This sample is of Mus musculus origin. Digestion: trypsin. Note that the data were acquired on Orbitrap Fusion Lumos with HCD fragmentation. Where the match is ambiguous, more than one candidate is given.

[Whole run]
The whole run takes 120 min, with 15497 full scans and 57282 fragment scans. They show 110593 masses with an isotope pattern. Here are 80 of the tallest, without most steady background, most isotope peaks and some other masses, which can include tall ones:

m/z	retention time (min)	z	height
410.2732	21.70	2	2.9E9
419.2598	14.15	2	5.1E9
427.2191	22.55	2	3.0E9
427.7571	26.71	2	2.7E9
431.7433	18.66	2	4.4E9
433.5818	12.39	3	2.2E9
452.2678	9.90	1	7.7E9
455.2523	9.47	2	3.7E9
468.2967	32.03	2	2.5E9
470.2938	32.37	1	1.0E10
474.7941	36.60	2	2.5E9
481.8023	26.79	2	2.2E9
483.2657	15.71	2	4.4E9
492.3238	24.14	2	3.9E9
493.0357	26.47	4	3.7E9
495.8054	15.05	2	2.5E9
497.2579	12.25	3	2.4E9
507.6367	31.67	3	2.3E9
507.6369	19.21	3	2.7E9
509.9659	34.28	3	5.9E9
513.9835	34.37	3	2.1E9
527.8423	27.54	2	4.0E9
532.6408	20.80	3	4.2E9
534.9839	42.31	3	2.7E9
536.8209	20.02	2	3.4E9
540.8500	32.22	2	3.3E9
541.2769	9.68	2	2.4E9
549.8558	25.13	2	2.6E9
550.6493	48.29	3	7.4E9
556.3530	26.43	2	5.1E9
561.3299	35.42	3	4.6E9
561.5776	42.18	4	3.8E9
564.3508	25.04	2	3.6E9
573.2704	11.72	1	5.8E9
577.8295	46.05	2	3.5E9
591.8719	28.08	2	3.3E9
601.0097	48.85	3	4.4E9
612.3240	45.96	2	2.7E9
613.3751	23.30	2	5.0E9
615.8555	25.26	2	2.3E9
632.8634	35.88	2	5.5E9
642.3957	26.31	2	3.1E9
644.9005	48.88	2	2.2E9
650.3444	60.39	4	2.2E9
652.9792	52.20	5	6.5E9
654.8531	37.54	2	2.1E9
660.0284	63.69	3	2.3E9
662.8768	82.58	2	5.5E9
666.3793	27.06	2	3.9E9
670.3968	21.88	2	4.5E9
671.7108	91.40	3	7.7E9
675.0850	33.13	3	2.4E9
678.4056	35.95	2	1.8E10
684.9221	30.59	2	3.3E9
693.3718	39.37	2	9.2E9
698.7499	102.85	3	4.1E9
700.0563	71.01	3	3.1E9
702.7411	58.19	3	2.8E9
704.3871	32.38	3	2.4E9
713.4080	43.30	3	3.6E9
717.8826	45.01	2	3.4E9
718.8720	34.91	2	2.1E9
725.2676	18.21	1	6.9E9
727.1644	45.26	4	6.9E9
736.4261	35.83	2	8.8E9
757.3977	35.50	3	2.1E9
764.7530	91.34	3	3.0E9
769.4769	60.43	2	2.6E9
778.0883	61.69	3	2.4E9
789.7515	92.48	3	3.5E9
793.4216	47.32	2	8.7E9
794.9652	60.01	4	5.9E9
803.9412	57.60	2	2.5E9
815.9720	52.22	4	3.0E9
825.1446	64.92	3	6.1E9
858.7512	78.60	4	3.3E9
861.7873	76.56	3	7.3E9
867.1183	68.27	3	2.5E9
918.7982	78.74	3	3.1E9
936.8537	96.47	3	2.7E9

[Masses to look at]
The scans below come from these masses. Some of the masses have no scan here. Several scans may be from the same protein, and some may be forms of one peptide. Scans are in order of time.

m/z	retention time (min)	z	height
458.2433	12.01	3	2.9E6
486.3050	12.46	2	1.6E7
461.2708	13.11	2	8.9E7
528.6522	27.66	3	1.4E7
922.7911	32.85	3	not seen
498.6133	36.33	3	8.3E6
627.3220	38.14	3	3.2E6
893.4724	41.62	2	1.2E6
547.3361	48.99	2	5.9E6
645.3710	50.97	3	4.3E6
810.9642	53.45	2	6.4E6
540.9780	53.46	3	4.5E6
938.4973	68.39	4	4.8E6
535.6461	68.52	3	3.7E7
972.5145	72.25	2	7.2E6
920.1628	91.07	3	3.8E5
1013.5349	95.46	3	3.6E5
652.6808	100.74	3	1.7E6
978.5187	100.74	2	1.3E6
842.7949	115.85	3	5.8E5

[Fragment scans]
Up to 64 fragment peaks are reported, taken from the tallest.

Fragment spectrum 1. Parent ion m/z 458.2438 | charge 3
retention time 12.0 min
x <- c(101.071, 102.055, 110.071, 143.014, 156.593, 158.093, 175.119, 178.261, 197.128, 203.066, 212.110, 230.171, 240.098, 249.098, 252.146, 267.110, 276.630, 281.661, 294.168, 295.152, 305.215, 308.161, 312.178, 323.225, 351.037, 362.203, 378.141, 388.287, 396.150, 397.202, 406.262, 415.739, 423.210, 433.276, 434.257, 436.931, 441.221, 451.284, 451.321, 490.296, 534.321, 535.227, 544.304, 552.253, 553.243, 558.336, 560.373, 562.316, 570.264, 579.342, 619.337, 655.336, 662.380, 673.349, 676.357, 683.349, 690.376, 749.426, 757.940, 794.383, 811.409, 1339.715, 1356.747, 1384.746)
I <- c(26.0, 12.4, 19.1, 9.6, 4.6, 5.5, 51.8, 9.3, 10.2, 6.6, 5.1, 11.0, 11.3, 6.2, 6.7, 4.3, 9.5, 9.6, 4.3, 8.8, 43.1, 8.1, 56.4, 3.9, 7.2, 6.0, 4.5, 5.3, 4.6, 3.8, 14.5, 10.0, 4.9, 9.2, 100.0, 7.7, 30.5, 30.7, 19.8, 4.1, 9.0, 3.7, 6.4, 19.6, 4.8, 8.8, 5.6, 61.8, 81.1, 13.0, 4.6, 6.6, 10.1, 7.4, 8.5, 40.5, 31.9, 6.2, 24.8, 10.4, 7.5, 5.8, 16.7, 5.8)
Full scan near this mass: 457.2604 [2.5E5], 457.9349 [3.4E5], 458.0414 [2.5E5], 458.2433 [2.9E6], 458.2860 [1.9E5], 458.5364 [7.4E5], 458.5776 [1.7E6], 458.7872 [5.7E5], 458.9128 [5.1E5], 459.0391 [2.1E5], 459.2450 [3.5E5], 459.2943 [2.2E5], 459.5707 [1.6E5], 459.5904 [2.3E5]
Peak identities: 175.119 (y1), 312.178 (y2), 156.593 (y2^2), 441.221 (y3), 570.264 (y4), 683.349 (y5), 811.409 (y6), 434.257 (b1), 562.316 (b2), 690.376 (b3), 158.093 (y1-17), 294.168 (y2-18), 295.152 (y2-17), 423.210 (y3-18), 212.110 (y3-18^2), 552.253 (y4-18), 553.243 (y4-17), 276.630 (y4-18^2), 794.383 (y6-17), 397.202 (y6-18^2), 544.304 (b2-18), 673.349 (b3-17), 406.262 (a1), 534.321 (a2), 662.380 (a3), 249.098 (internal EH-18), 267.110 (internal EH), 378.141 (internal EEH-18), 396.150 (internal EEH), 101.071 (imm Q), 102.055 (imm E), 110.071 (imm H), 305.215 (intact tag)
Matches:
#1 [TMTpro]-EQQIEEHR	0.99
Protein: Drebrin (Dbn1, Q9QXS6)

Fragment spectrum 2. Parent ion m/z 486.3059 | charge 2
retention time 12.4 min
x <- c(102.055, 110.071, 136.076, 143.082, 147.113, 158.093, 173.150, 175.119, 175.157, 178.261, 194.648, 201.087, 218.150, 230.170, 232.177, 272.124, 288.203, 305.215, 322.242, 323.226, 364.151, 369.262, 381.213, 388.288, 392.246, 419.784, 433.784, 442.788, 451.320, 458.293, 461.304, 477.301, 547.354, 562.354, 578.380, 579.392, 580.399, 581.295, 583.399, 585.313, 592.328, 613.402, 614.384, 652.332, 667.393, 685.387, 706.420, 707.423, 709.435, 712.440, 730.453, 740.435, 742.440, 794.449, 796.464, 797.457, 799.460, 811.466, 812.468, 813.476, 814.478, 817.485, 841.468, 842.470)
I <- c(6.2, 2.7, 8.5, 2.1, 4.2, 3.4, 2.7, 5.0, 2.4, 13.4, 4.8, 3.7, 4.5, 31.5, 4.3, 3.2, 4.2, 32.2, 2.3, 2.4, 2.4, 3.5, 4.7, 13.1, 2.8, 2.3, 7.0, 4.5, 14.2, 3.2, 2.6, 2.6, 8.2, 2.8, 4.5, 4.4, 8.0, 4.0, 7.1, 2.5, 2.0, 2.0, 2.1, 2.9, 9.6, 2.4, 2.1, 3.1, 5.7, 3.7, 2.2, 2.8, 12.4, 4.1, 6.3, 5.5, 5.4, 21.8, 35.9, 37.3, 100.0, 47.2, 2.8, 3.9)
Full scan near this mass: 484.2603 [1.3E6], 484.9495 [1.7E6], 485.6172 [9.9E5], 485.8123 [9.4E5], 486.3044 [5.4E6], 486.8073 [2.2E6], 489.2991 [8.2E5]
Peak identities: no ion series assigned
Matches: not identified

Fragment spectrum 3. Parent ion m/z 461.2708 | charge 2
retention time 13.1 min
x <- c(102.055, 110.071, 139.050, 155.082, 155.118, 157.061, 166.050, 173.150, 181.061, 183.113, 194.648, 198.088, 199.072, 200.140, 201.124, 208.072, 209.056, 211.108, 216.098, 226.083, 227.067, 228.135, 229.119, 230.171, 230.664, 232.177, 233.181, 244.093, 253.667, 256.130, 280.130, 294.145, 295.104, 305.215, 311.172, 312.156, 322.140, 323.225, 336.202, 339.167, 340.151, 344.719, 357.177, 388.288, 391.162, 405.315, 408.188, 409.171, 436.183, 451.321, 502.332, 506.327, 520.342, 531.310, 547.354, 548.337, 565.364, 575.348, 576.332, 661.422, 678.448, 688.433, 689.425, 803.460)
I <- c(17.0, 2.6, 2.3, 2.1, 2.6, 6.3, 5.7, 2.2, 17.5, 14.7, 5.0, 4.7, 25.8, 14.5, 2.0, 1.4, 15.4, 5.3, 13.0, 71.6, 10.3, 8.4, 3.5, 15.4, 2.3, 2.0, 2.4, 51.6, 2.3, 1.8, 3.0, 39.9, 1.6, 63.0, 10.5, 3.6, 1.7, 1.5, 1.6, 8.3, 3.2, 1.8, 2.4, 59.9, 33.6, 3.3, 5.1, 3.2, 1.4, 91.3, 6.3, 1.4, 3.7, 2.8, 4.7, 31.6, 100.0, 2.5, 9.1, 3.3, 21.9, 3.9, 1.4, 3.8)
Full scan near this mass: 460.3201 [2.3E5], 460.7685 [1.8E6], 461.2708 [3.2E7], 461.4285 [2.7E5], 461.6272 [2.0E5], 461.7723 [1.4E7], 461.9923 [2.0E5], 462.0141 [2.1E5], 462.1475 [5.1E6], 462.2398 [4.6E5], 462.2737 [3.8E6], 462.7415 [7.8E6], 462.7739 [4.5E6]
Peak identities: no ion series assigned
Matches: no reliable match

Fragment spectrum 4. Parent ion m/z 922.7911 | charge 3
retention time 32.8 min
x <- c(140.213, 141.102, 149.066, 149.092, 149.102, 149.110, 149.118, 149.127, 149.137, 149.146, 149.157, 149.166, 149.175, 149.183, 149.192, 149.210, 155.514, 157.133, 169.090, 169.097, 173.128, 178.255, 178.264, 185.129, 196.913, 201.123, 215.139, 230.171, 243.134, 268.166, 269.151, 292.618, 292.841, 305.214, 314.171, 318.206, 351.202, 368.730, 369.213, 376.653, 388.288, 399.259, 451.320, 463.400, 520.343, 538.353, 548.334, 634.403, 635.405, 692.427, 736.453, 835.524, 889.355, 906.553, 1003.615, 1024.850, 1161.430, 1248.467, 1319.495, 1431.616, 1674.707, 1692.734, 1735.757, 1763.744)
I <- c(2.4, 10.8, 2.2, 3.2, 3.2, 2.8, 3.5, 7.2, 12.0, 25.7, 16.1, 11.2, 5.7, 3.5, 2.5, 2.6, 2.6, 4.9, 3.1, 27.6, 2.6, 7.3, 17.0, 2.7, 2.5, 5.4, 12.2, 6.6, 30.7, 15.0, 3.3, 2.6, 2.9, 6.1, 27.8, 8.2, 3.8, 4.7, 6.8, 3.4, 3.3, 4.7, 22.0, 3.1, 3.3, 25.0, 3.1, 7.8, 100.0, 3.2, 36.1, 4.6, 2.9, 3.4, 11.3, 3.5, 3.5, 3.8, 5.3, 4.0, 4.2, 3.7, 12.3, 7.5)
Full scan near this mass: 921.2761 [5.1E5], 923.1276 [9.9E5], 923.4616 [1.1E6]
Peak identities: 451.320 (y1), 538.353 (y2), 635.405 (y3), 318.206 (y3^2), 736.453 (y4), 368.730 (y4^2), 835.524 (y5), 906.553 (y6), 1003.615 (y7), 243.134 (b2), 314.171 (b3), 1431.616 (b13), 1692.734 (b16), 1763.744 (b17), 520.343 (y2-18), 1674.707 (b16-18), 215.139 (a2), 1735.757 (a17), 141.102 (internal AP-28), 157.133 (internal AI-28), 169.097 (internal AP), 173.128 (internal VT-28), 185.129 (internal AI), 201.123 (internal VT), 268.166 (internal PAV), 369.213 (internal PAVT), 305.214 (intact tag)
Matches:
#1 LEAIEDDSGRETDSSSAPAVTPSK[TMTpro]	0.90
Protein: Ubiquitin carboxyl-terminal hydrolase 14 (Usp14, Q9JMA1)

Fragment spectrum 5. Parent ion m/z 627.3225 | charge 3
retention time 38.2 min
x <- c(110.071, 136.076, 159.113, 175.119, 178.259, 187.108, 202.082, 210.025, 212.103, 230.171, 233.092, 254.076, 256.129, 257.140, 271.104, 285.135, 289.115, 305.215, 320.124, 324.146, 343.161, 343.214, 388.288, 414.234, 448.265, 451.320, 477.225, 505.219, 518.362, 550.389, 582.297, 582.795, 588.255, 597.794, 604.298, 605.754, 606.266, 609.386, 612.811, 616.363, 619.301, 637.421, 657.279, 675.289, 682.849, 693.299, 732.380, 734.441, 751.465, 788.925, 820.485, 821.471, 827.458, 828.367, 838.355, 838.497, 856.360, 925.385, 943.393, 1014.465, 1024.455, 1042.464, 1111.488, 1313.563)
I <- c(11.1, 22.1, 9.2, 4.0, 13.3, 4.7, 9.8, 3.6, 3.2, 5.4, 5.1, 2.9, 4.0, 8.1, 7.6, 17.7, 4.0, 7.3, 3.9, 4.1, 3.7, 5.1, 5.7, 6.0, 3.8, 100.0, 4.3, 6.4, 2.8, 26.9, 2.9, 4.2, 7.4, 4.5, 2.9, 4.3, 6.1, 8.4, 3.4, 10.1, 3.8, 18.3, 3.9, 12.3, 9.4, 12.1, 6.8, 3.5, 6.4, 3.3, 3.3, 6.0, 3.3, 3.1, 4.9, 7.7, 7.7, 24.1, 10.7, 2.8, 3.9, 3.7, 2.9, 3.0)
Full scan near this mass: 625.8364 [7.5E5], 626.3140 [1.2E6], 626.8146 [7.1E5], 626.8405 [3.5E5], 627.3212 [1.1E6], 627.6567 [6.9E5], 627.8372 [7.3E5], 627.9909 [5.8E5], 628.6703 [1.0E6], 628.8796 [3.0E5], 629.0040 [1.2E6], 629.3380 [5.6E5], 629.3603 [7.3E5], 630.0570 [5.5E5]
Peak identities: 451.320 (y1), 550.389 (y2), 637.421 (y3), 751.465 (y4), 838.497 (y5), 285.135 (b2), 505.219 (b4), 606.266 (b5), 693.299 (b6), 856.360 (b7), 943.393 (b8), 1042.464 (b9), 734.441 (y4-17), 820.485 (y5-18), 821.471 (y5-17), 324.146 (b3-18), 588.255 (b5-18), 675.289 (b6-18), 838.355 (b7-18), 925.385 (b8-18), 1024.455 (b9-18), 1111.488 (b10-18), 657.279 (b12-17^2), 257.140 (a2), 477.225 (a4), 828.367 (a7), 1014.465 (a9), 159.113 (internal SV-28), 187.108 (internal SV), 202.082 (internal SN), 271.104 (internal SNS-18), 289.115 (internal SNS), 110.071 (imm H), 136.076 (imm Y), 305.215 (intact tag)
Matches:
#1 HFGYTSYSVSNSVK[TMTpro]	0.99
Protein: Cathepsin B (Ctsb, P10605)

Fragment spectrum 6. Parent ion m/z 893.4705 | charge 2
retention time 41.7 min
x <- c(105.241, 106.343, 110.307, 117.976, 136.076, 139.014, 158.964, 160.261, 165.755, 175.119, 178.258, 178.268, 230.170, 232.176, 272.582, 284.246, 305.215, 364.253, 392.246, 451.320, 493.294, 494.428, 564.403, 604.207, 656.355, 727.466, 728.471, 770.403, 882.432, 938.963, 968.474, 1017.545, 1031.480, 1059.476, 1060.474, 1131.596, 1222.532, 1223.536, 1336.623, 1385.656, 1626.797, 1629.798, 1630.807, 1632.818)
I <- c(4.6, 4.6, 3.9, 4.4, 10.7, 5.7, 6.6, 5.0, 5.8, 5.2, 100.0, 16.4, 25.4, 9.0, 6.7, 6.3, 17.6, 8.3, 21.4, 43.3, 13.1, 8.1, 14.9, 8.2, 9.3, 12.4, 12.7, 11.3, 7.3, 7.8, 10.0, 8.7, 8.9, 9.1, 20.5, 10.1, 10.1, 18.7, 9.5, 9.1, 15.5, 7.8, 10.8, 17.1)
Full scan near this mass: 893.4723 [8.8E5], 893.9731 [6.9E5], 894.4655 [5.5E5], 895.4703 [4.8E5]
Peak identities: 451.320 (y1), 564.403 (y2), 727.466 (y3), 392.246 (b1), 493.294 (b2), 656.355 (b3), 770.403 (b4), 1059.476 (b6), 1222.532 (b7), 364.253 (a1), 1031.480 (a6), 136.076 (imm Y), 305.215 (intact tag)
Matches:
#1 [TMTpro]-STYNC[Carbamidomethyl]EYIK[TMTpro]	0.99
Protein: GPI-linked NAD(P)(+)--arginine ADP-ribosyltransferase 1 (Art1, Q60935)

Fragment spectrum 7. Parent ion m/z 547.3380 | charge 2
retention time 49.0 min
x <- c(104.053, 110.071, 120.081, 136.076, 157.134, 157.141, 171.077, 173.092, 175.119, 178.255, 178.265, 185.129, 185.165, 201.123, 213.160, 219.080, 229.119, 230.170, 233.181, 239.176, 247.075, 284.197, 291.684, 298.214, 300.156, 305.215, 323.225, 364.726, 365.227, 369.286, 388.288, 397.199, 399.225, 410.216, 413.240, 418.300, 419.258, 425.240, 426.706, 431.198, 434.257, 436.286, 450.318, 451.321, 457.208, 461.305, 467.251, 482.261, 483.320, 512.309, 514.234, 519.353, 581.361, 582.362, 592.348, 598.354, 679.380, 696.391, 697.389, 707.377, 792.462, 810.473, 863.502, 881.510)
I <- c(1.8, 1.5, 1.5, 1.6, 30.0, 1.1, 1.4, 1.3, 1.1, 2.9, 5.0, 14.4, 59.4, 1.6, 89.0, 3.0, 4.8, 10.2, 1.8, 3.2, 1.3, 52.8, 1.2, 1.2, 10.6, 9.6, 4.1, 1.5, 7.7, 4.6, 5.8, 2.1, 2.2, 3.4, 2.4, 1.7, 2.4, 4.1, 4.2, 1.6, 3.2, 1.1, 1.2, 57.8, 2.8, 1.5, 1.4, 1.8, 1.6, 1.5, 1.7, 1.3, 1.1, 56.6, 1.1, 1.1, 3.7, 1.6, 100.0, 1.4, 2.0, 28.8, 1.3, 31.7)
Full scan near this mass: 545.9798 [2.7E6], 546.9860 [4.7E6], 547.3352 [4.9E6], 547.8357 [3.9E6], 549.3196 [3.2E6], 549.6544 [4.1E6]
Peak identities: 451.321 (y1), 582.362 (y2), 697.389 (y3), 810.473 (y4), 881.510 (y5), 213.160 (b2), 284.197 (b3), 512.309 (b5), 679.380 (y3-18), 792.462 (y4-18), 863.502 (y5-18), 185.165 (a2), 157.134 (internal LA-28), 185.129 (internal LA), 201.123 (internal ID-28), 219.080 (internal DM-28), 229.119 (internal ID), 247.075 (internal DM), 298.214 (internal LAI), 300.156 (internal AID), 413.240 (internal LAID), 431.198 (internal AIDM), 104.053 (imm M), 305.215 (intact tag)
Matches:
#1 VLAIDMK[TMTpro]	0.98
Protein: Bifunctional epoxide hydrolase 2 (Ephx2, P34914)

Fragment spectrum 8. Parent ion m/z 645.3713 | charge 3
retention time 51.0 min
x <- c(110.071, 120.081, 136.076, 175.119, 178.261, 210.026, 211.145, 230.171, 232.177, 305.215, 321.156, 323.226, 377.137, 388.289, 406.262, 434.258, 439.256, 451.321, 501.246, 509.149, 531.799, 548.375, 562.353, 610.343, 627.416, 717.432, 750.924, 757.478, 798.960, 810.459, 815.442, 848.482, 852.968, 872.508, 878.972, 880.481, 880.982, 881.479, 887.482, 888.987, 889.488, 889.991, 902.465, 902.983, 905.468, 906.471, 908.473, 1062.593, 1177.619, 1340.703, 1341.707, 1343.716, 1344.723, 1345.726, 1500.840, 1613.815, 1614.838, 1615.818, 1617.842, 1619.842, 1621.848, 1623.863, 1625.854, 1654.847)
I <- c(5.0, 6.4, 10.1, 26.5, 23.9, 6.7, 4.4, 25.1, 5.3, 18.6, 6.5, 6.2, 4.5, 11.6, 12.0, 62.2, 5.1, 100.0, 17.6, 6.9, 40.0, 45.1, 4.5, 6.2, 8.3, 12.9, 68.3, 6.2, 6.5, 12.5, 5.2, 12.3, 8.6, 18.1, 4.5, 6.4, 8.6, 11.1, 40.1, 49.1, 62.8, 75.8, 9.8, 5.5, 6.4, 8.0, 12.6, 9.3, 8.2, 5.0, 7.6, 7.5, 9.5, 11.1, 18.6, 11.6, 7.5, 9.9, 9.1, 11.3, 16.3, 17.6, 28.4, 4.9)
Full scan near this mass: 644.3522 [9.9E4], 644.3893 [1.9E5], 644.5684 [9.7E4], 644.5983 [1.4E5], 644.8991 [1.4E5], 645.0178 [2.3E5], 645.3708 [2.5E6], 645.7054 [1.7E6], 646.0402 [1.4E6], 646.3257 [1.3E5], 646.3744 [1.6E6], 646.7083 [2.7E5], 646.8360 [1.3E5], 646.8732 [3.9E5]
Peak identities: 175.119 (y1), 501.246 (y3), 1062.593 (y5), 531.799 (y5^2), 1177.619 (y6), 1500.840 (y9), 750.924 (y9^2), 434.258 (b1), 757.478 (b4), 872.508 (b5), 717.432 (b7^2), 798.960 (b8^2), 321.156 (y2-17), 406.262 (a1), 439.256 (internal PLID), 136.076 (imm Y), 305.215 (intact tag)
Matches:
#1 [TMTpro]-EPLIDK[TMTpro]EYYR	0.99
Protein: Small ribosomal subunit protein uS7m (Mrps7, Q80X85)

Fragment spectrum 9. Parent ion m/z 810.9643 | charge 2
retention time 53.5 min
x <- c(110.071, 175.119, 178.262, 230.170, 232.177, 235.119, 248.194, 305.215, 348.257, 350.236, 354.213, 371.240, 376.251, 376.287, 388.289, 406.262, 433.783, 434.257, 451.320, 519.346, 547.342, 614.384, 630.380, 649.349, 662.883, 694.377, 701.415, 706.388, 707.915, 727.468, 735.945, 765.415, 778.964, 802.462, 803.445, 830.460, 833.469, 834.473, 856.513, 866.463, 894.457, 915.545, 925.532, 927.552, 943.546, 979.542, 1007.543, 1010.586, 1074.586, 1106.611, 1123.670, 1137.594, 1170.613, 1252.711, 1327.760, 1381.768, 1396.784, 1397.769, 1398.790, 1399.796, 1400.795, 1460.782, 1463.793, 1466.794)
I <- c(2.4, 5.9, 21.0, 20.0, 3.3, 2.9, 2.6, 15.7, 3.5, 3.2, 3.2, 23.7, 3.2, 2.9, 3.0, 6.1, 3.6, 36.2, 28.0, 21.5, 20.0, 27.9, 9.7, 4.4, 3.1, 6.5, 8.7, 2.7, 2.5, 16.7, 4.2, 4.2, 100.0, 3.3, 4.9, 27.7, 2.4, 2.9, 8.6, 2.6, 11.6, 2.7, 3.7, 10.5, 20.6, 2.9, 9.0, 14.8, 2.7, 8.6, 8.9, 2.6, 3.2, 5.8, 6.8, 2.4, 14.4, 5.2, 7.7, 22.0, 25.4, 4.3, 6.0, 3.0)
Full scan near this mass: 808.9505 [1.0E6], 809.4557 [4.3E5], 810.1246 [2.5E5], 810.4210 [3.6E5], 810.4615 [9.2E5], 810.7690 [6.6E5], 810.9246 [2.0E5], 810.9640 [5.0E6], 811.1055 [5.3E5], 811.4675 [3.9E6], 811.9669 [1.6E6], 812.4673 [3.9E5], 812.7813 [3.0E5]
Peak identities: 451.320 (y1), 614.384 (y2), 727.468 (y3), 856.513 (y4), 927.552 (y5), 1074.586 (y6), 434.257 (b1), 547.342 (b2), 694.377 (b3), 765.415 (b4), 894.457 (b5), 1007.543 (b6), 1170.613 (b7), 1010.586 (y6-64), 1123.670 (y7-64), 630.380 (b3-64), 701.415 (b4-64), 830.460 (b5-64), 943.546 (b6-64), 1106.611 (b7-64), 406.262 (a1), 519.346 (a2), 866.463 (a5), 979.542 (a6), 778.964 (prec-64^2), 305.215 (intact tag)
Matches:
#1 [TMTpro]-EIM[Oxidation]AEIYK[TMTpro]	0.99
Protein: Cathepsin B (Ctsb, P10605)

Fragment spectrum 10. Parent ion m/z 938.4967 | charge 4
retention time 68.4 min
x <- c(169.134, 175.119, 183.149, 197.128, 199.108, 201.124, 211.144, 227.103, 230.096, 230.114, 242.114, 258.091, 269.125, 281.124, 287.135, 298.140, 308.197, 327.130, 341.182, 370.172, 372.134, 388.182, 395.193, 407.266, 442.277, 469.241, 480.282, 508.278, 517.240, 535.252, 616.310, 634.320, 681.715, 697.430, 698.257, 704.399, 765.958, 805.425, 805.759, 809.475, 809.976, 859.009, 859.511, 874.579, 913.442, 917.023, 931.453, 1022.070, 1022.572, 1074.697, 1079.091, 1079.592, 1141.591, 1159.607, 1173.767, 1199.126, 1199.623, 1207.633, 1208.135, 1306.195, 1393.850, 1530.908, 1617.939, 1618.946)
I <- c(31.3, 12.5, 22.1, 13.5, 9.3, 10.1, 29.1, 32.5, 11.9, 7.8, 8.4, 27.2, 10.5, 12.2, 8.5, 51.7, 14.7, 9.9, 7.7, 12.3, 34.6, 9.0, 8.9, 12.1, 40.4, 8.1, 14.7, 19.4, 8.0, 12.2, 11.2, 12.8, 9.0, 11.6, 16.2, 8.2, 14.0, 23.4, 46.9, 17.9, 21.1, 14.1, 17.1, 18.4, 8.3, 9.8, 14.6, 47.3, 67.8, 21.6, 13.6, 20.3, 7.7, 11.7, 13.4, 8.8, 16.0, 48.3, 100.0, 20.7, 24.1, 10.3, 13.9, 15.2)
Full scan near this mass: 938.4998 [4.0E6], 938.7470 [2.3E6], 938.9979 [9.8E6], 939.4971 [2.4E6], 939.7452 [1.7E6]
Peak identities: 175.119 (y1), 442.277 (y4), 874.579 (y5), 1074.697 (y7), 1173.767 (y8), 1393.850 (y10), 697.430 (y10^2), 1530.908 (y11), 765.958 (y11^2), 1617.939 (y12), 809.475 (y12^2), 859.009 (y13^2), 1022.070 (y16^2), 681.715 (y16^3), 1079.091 (y17^2), 1207.633 (y19^2), 805.425 (y19^3), 201.124 (b2), 634.320 (b6), 931.453 (b9), 1141.591 (b11), 1199.126 (y19-17^2), 341.182 (b4-18), 469.241 (b5-18), 616.310 (b6-18), 913.442 (b9-18), 269.125 (internal GTQ-18), 287.135 (internal GTQ), 298.140 (internal PEA), 308.197 (internal PLP), 327.130 (internal PND), 372.134 (internal PC[Carbamidomethyl]N), 388.182 (internal TGTQ), 395.193 (internal PEAP), 407.266 (internal PLPV), 508.278 (internal PEAPL), 698.257 (internal PC[Carbamidomethyl]NPND), 805.759 (y19^3 iso1), 809.976 (y12^2 iso1), 859.511 (y13^2 iso1), 1022.572 (y16^2 iso1), 1079.592 (y17^2 iso1), 1199.623 (y19-17^2 iso1), 1208.135 (y19^2 iso1), 1618.946 (y12 iso1)
Matches:
#1 VTGTQFPEAPLPVPC[Carbamidomethyl]NPNDVSHGYVTVK[TMTpro]PGIR	0.99
Protein: Bifunctional epoxide hydrolase 2 (Ephx2, P34914)

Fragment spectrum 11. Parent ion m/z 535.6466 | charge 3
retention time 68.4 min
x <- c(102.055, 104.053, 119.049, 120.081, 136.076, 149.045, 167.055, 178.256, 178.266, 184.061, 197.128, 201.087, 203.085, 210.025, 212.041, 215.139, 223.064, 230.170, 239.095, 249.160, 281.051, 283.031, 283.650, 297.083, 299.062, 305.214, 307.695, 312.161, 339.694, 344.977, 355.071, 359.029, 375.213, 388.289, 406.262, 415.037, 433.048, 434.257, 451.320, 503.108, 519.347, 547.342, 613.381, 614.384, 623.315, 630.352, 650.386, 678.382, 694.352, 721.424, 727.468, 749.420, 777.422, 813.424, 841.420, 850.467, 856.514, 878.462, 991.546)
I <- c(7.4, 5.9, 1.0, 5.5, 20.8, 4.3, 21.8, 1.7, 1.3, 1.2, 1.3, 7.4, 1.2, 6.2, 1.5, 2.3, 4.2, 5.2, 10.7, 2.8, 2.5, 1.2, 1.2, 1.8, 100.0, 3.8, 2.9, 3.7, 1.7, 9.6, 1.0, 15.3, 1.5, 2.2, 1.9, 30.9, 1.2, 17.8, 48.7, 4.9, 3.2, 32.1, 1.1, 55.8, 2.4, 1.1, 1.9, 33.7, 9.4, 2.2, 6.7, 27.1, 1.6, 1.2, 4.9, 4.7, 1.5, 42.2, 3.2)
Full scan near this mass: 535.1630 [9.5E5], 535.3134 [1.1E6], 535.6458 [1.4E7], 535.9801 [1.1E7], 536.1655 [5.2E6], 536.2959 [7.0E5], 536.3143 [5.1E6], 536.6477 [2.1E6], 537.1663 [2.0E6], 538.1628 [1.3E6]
Against scan 9, this peptide measures about 16.00 Da lighter. Recurring here: scan 9's b1, b2, y1, y2, y3 and y4. Shifted by that mass: scan 9's b3 to 678.382, b4 to 749.420, b5 to 878.462, b6 to 991.546.
Peak identities: 451.320 (y1), 614.384 (y2), 307.695 (y2^2), 727.468 (y3), 856.514 (y4), 434.257 (b1), 547.342 (b2), 678.382 (b3), 749.420 (b4), 878.462 (b5), 991.546 (b6), 406.262 (a1), 519.347 (a2), 650.386 (a3), 721.424 (a4), 850.467 (a5), 201.087 (internal AE), 203.085 (internal MA), 102.055 (imm E), 104.053 (imm M), 136.076 (imm Y), 305.214 (intact tag)
Matches:
#1 [TMTpro]-EIMAEIYK[TMTpro]	0.99
Protein: Cathepsin B (Ctsb, P10605)

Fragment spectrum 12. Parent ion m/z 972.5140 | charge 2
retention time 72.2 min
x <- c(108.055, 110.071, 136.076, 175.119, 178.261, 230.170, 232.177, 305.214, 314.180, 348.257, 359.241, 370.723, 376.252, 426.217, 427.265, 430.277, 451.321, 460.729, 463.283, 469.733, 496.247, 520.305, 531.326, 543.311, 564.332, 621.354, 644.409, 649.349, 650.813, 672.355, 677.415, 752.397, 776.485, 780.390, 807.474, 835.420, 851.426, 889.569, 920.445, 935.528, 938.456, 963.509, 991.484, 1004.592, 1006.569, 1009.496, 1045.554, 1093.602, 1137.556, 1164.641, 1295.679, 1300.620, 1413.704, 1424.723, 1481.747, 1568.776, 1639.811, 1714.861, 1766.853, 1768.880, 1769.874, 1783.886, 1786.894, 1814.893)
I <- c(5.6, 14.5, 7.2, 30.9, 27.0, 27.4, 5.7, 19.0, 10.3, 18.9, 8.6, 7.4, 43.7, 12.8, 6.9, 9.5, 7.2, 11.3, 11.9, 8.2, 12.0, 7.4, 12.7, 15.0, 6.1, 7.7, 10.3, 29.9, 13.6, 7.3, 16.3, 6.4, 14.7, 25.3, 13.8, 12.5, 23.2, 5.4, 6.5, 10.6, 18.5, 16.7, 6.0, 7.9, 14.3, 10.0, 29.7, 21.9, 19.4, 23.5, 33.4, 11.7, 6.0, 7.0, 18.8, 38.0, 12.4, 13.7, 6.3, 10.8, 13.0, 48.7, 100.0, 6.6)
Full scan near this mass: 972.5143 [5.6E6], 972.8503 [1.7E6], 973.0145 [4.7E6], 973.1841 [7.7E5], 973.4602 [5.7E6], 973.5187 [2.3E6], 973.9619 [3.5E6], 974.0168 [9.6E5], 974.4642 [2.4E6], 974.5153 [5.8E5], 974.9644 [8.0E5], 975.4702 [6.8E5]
Peak identities: 175.119 (y1), 359.241 (y3), 430.277 (y4), 531.326 (y5), 644.409 (y6), 807.474 (y7), 935.528 (y8), 1006.569 (y9), 1093.602 (y10), 1164.641 (y11), 1295.679 (y12), 1424.723 (y13), 1481.747 (y14), 1568.776 (y15), 376.252 (b1), 463.283 (b2), 520.305 (b3), 649.349 (b4), 780.390 (b5), 851.426 (b6), 938.456 (b7), 1009.496 (b8), 1137.556 (b9), 1300.620 (b10), 1413.704 (b11), 920.445 (b7-18), 991.484 (b8-18), 1639.811 (b14-17), 348.257 (a1), 621.354 (a4), 752.397 (a5), 963.509 (prec-18^2), 136.076 (imm Y), 305.214 (intact tag)
Matches:
#1 [TMTpro]-ASGEMASAQYITAALR	0.99
Protein: Ubiquitin carboxyl-terminal hydrolase 14 (Usp14, Q9JMA1)

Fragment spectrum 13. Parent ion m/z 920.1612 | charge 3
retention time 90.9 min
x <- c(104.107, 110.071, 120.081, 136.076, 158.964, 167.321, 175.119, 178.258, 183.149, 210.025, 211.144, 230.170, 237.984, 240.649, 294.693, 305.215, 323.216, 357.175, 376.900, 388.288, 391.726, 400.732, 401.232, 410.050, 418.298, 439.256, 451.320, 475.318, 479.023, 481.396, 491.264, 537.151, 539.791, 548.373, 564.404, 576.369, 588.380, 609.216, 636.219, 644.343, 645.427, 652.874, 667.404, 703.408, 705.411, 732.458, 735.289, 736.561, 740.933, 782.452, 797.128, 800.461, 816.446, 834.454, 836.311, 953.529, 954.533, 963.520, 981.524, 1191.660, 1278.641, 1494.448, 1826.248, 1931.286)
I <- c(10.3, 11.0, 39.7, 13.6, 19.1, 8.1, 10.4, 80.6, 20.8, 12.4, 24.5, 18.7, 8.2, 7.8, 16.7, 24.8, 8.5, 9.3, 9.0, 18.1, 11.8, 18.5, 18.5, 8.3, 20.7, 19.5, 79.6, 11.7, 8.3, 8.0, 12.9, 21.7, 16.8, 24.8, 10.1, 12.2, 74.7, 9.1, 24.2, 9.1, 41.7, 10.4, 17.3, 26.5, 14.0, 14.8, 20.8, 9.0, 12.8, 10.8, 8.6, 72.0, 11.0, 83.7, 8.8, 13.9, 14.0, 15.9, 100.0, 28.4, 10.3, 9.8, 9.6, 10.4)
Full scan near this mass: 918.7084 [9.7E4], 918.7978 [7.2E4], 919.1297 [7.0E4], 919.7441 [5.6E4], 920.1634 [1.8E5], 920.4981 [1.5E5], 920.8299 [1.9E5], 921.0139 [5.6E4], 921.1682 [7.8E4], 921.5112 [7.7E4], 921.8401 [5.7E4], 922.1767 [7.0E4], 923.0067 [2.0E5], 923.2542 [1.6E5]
Peak identities: 451.320 (y1), 588.380 (y2), 294.693 (y2^2), 703.408 (y3), 800.461 (y4), 400.732 (y4^2), 963.520 (y5), 418.298 (b1), 475.318 (b2), 576.369 (b3), 705.411 (b4), 834.454 (b5), 981.524 (b6), 1191.660 (b8), 782.452 (y4-18), 816.446 (b5-18), 548.373 (a3), 953.529 (a6), 183.149 (internal PL-28), 211.144 (internal PL), 357.175 (internal IDQ), 439.256 (internal PLID), 110.071 (imm H), 120.081 (imm F), 136.076 (imm Y), 305.215 (intact tag), 401.232 (y4^2 iso1), 954.533 (a6 iso1)
Matches:
#1 [TMTpro]-LGTEEFPLIDQTFYPN[Deamidated]HK[TMTpro]	0.99
Protein: Synapsin-1 (Syn1, O88935)

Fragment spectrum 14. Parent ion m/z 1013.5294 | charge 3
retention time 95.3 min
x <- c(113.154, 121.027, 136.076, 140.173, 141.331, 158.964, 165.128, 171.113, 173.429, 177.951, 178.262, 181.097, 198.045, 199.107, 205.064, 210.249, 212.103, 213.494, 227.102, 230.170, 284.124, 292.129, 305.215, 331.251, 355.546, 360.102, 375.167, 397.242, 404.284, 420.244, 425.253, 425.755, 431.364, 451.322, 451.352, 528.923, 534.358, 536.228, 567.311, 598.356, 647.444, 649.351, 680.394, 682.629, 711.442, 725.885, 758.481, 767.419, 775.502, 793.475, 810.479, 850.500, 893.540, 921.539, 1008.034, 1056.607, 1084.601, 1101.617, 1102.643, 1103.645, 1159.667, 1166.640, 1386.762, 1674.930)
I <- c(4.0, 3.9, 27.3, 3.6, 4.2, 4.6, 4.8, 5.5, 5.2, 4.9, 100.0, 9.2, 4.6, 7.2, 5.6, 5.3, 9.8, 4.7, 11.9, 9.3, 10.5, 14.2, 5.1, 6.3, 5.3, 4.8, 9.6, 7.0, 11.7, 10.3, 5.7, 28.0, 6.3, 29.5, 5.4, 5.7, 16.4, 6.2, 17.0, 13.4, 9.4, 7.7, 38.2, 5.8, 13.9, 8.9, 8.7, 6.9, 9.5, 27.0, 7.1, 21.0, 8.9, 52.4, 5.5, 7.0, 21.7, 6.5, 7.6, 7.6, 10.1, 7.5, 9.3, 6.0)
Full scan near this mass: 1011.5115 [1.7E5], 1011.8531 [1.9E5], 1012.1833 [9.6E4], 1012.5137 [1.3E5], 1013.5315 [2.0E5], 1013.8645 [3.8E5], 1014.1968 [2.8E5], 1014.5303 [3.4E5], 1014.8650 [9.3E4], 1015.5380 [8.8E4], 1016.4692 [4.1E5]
Peak identities: 451.322 (y1), 598.356 (y2), 711.442 (y3), 1166.640 (y7), 420.244 (b1), 567.311 (b2), 680.394 (b3), 793.475 (b4), 850.500 (b5), 921.539 (b6), 1084.601 (b7), 534.358 (y2-64), 647.444 (y3-64), 775.502 (y4-64), 1102.643 (y7-64), 1159.667 (y8-64), 893.540 (a6), 1056.607 (a7), 284.124 (internal PEG), 292.129 (internal GAY), 136.076 (imm Y), 305.215 (intact tag), 1103.645 (y7-64 iso1)
Matches:
#1 [TMTpro]-DFLLGAYQTEFPEGPTEQLM[Oxidation]K[TMTpro]	0.99
Protein: Bifunctional epoxide hydrolase 2 (Ephx2, P34914)

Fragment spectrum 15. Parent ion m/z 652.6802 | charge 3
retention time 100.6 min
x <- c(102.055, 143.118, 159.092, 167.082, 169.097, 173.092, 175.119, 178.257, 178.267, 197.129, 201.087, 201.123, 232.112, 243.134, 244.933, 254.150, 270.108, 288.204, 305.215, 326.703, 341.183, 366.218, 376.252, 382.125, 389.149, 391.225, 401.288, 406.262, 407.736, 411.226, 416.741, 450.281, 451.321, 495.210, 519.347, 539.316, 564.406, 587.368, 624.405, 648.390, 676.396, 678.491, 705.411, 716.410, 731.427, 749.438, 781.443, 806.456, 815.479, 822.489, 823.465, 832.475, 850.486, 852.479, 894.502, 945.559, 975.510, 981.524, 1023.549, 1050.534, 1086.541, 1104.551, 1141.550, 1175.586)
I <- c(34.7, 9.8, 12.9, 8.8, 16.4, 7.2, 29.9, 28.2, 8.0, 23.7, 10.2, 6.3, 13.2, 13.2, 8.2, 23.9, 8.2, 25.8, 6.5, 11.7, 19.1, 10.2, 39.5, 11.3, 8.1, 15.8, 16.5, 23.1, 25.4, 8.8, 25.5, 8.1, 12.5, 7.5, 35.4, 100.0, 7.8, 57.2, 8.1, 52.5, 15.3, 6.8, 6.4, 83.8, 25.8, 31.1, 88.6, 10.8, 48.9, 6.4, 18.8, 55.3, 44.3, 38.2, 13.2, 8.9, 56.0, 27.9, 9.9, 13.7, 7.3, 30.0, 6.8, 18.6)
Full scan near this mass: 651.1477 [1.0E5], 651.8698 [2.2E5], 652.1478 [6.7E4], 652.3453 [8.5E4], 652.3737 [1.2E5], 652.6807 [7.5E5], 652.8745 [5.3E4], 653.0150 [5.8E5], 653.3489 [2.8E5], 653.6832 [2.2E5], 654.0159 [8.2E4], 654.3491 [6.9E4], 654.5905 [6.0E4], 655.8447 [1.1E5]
Peak identities: 175.119 (y1), 288.204 (y2), 401.288 (y3), 587.368 (y4), 716.410 (y5), 815.479 (y6), 975.510 (y7), 1104.551 (y8), 1175.586 (y9), 376.252 (b1), 539.316 (b2), 781.443 (b4), 852.479 (b5), 981.524 (b6), 1141.550 (b7), 1086.541 (y8-18), 624.405 (a3), 173.092 (internal EA-28), 201.087 (internal EA), 243.134 (internal LE), 389.149 (internal EC[Carbamidomethyl]V), 102.055 (imm E), 159.092 (imm W), 305.215 (intact tag)
Matches:
#1 [TMTpro]-AYLEAEC[Carbamidomethyl]VEWLLR	0.99
Protein: H-2 class I histocompatibility antigen, Q10 alpha chain (H2-Q10, P01898)

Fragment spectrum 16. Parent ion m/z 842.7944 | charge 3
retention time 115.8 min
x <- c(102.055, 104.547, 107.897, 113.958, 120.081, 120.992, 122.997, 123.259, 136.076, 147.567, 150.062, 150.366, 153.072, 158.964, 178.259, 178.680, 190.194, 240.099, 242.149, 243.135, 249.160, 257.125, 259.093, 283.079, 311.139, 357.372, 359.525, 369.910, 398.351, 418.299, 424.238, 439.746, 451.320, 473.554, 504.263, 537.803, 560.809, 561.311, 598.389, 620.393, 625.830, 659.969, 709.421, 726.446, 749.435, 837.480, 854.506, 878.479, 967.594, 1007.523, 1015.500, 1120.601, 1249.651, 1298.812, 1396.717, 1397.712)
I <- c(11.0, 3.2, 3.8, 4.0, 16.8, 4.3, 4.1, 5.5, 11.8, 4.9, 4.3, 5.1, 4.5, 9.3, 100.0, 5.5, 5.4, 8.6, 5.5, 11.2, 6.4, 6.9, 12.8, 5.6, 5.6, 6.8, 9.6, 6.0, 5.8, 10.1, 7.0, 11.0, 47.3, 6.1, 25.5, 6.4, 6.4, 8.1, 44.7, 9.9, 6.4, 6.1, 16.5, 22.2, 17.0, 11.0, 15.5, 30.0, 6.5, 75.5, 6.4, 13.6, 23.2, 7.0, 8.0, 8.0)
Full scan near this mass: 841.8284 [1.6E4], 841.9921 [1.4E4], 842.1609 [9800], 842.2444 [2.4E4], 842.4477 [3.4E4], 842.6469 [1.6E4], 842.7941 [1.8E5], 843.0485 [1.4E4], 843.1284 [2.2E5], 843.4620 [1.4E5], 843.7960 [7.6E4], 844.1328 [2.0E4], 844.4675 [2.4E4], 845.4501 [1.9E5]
Peak identities: 451.320 (y1), 598.389 (y2), 726.446 (y3), 854.506 (y4), 967.594 (y5), 418.299 (b1), 620.393 (b3), 749.435 (b4), 878.479 (b5), 1007.523 (b6), 1120.601 (b7), 1249.651 (b8), 1396.717 (b9), 709.421 (y3-17), 837.480 (y4-17), 242.149 (internal IQ), 243.135 (internal EI), 257.125 (internal QQ), 259.093 (internal EE), 311.139 (internal FY), 102.055 (imm E), 120.081 (imm F), 136.076 (imm Y), 1397.712 (b9 iso1)
Matches:
#1 [TMTpro]-ITTEEEIEFYIQQFK[TMTpro]	0.99
Protein: Bifunctional epoxide hydrolase 2 (Ephx2, P34914)

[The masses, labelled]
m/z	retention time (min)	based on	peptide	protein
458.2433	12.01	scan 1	[TMTpro]-EQQIEEHR	Dbn1
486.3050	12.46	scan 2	unassigned	-
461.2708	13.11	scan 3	unassigned	-
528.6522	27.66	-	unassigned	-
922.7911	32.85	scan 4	LEAIEDDSGRETDSSSAPAVTPSK[TMTpro]	Usp14
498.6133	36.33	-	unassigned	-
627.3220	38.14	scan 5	HFGYTSYSVSNSVK[TMTpro]	Ctsb
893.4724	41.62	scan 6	[TMTpro]-STYNC[Carbamidomethyl]EYIK[TMTpro]	Art1
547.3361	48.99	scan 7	VLAIDMK[TMTpro]	Ephx2
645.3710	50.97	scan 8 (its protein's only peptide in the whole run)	[TMTpro]-EPLIDK[TMTpro]EYYR	Mrps7 (rests on one peptide)
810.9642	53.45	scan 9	[TMTpro]-EIM[Oxidation]AEIYK[TMTpro]	Ctsb
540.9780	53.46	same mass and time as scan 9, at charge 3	[TMTpro]-EIM[Oxidation]AEIYK[TMTpro]	Ctsb
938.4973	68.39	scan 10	VTGTQFPEAPLPVPC[Carbamidomethyl]NPNDVSHGYVTVK[TMTpro]PGIR	Ephx2
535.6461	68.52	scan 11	[TMTpro]-EIMAEIYK[TMTpro]	Ctsb
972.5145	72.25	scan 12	[TMTpro]-ASGEMASAQYITAALR	Usp14
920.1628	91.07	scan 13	[TMTpro]-LGTEEFPLIDQTFYPN[Deamidated]HK[TMTpro]	Syn1
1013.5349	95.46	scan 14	[TMTpro]-DFLLGAYQTEFPEGPTEQLM[Oxidation]K[TMTpro]	Ephx2
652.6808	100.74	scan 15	[TMTpro]-AYLEAEC[Carbamidomethyl]VEWLLR	H2-Q10
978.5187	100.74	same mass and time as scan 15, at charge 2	[TMTpro]-AYLEAEC[Carbamidomethyl]VEWLLR	H2-Q10
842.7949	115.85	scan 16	[TMTpro]-ITTEEEIEFYIQQFK[TMTpro]	Ephx2

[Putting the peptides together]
- Scans 4 and 12: 2 peptides of Ubiquitin carboxyl-terminal hydrolase 14 (Usp14, Q9JMA1). These scans cover residues 142-157 and 215-238 of its 493 residues.
- Scans 5, 9 and 11: 2 peptides of Cathepsin B (Ctsb, P10605). These scans cover residues 224-245 of its 339 residues.
- Scans 7, 10, 14 and 16: 4 peptides of Bifunctional epoxide hydrolase 2 (Ephx2, P34914). These scans cover residues 35-55, 216-247, 286-292 and 440-454 of its 554 residues.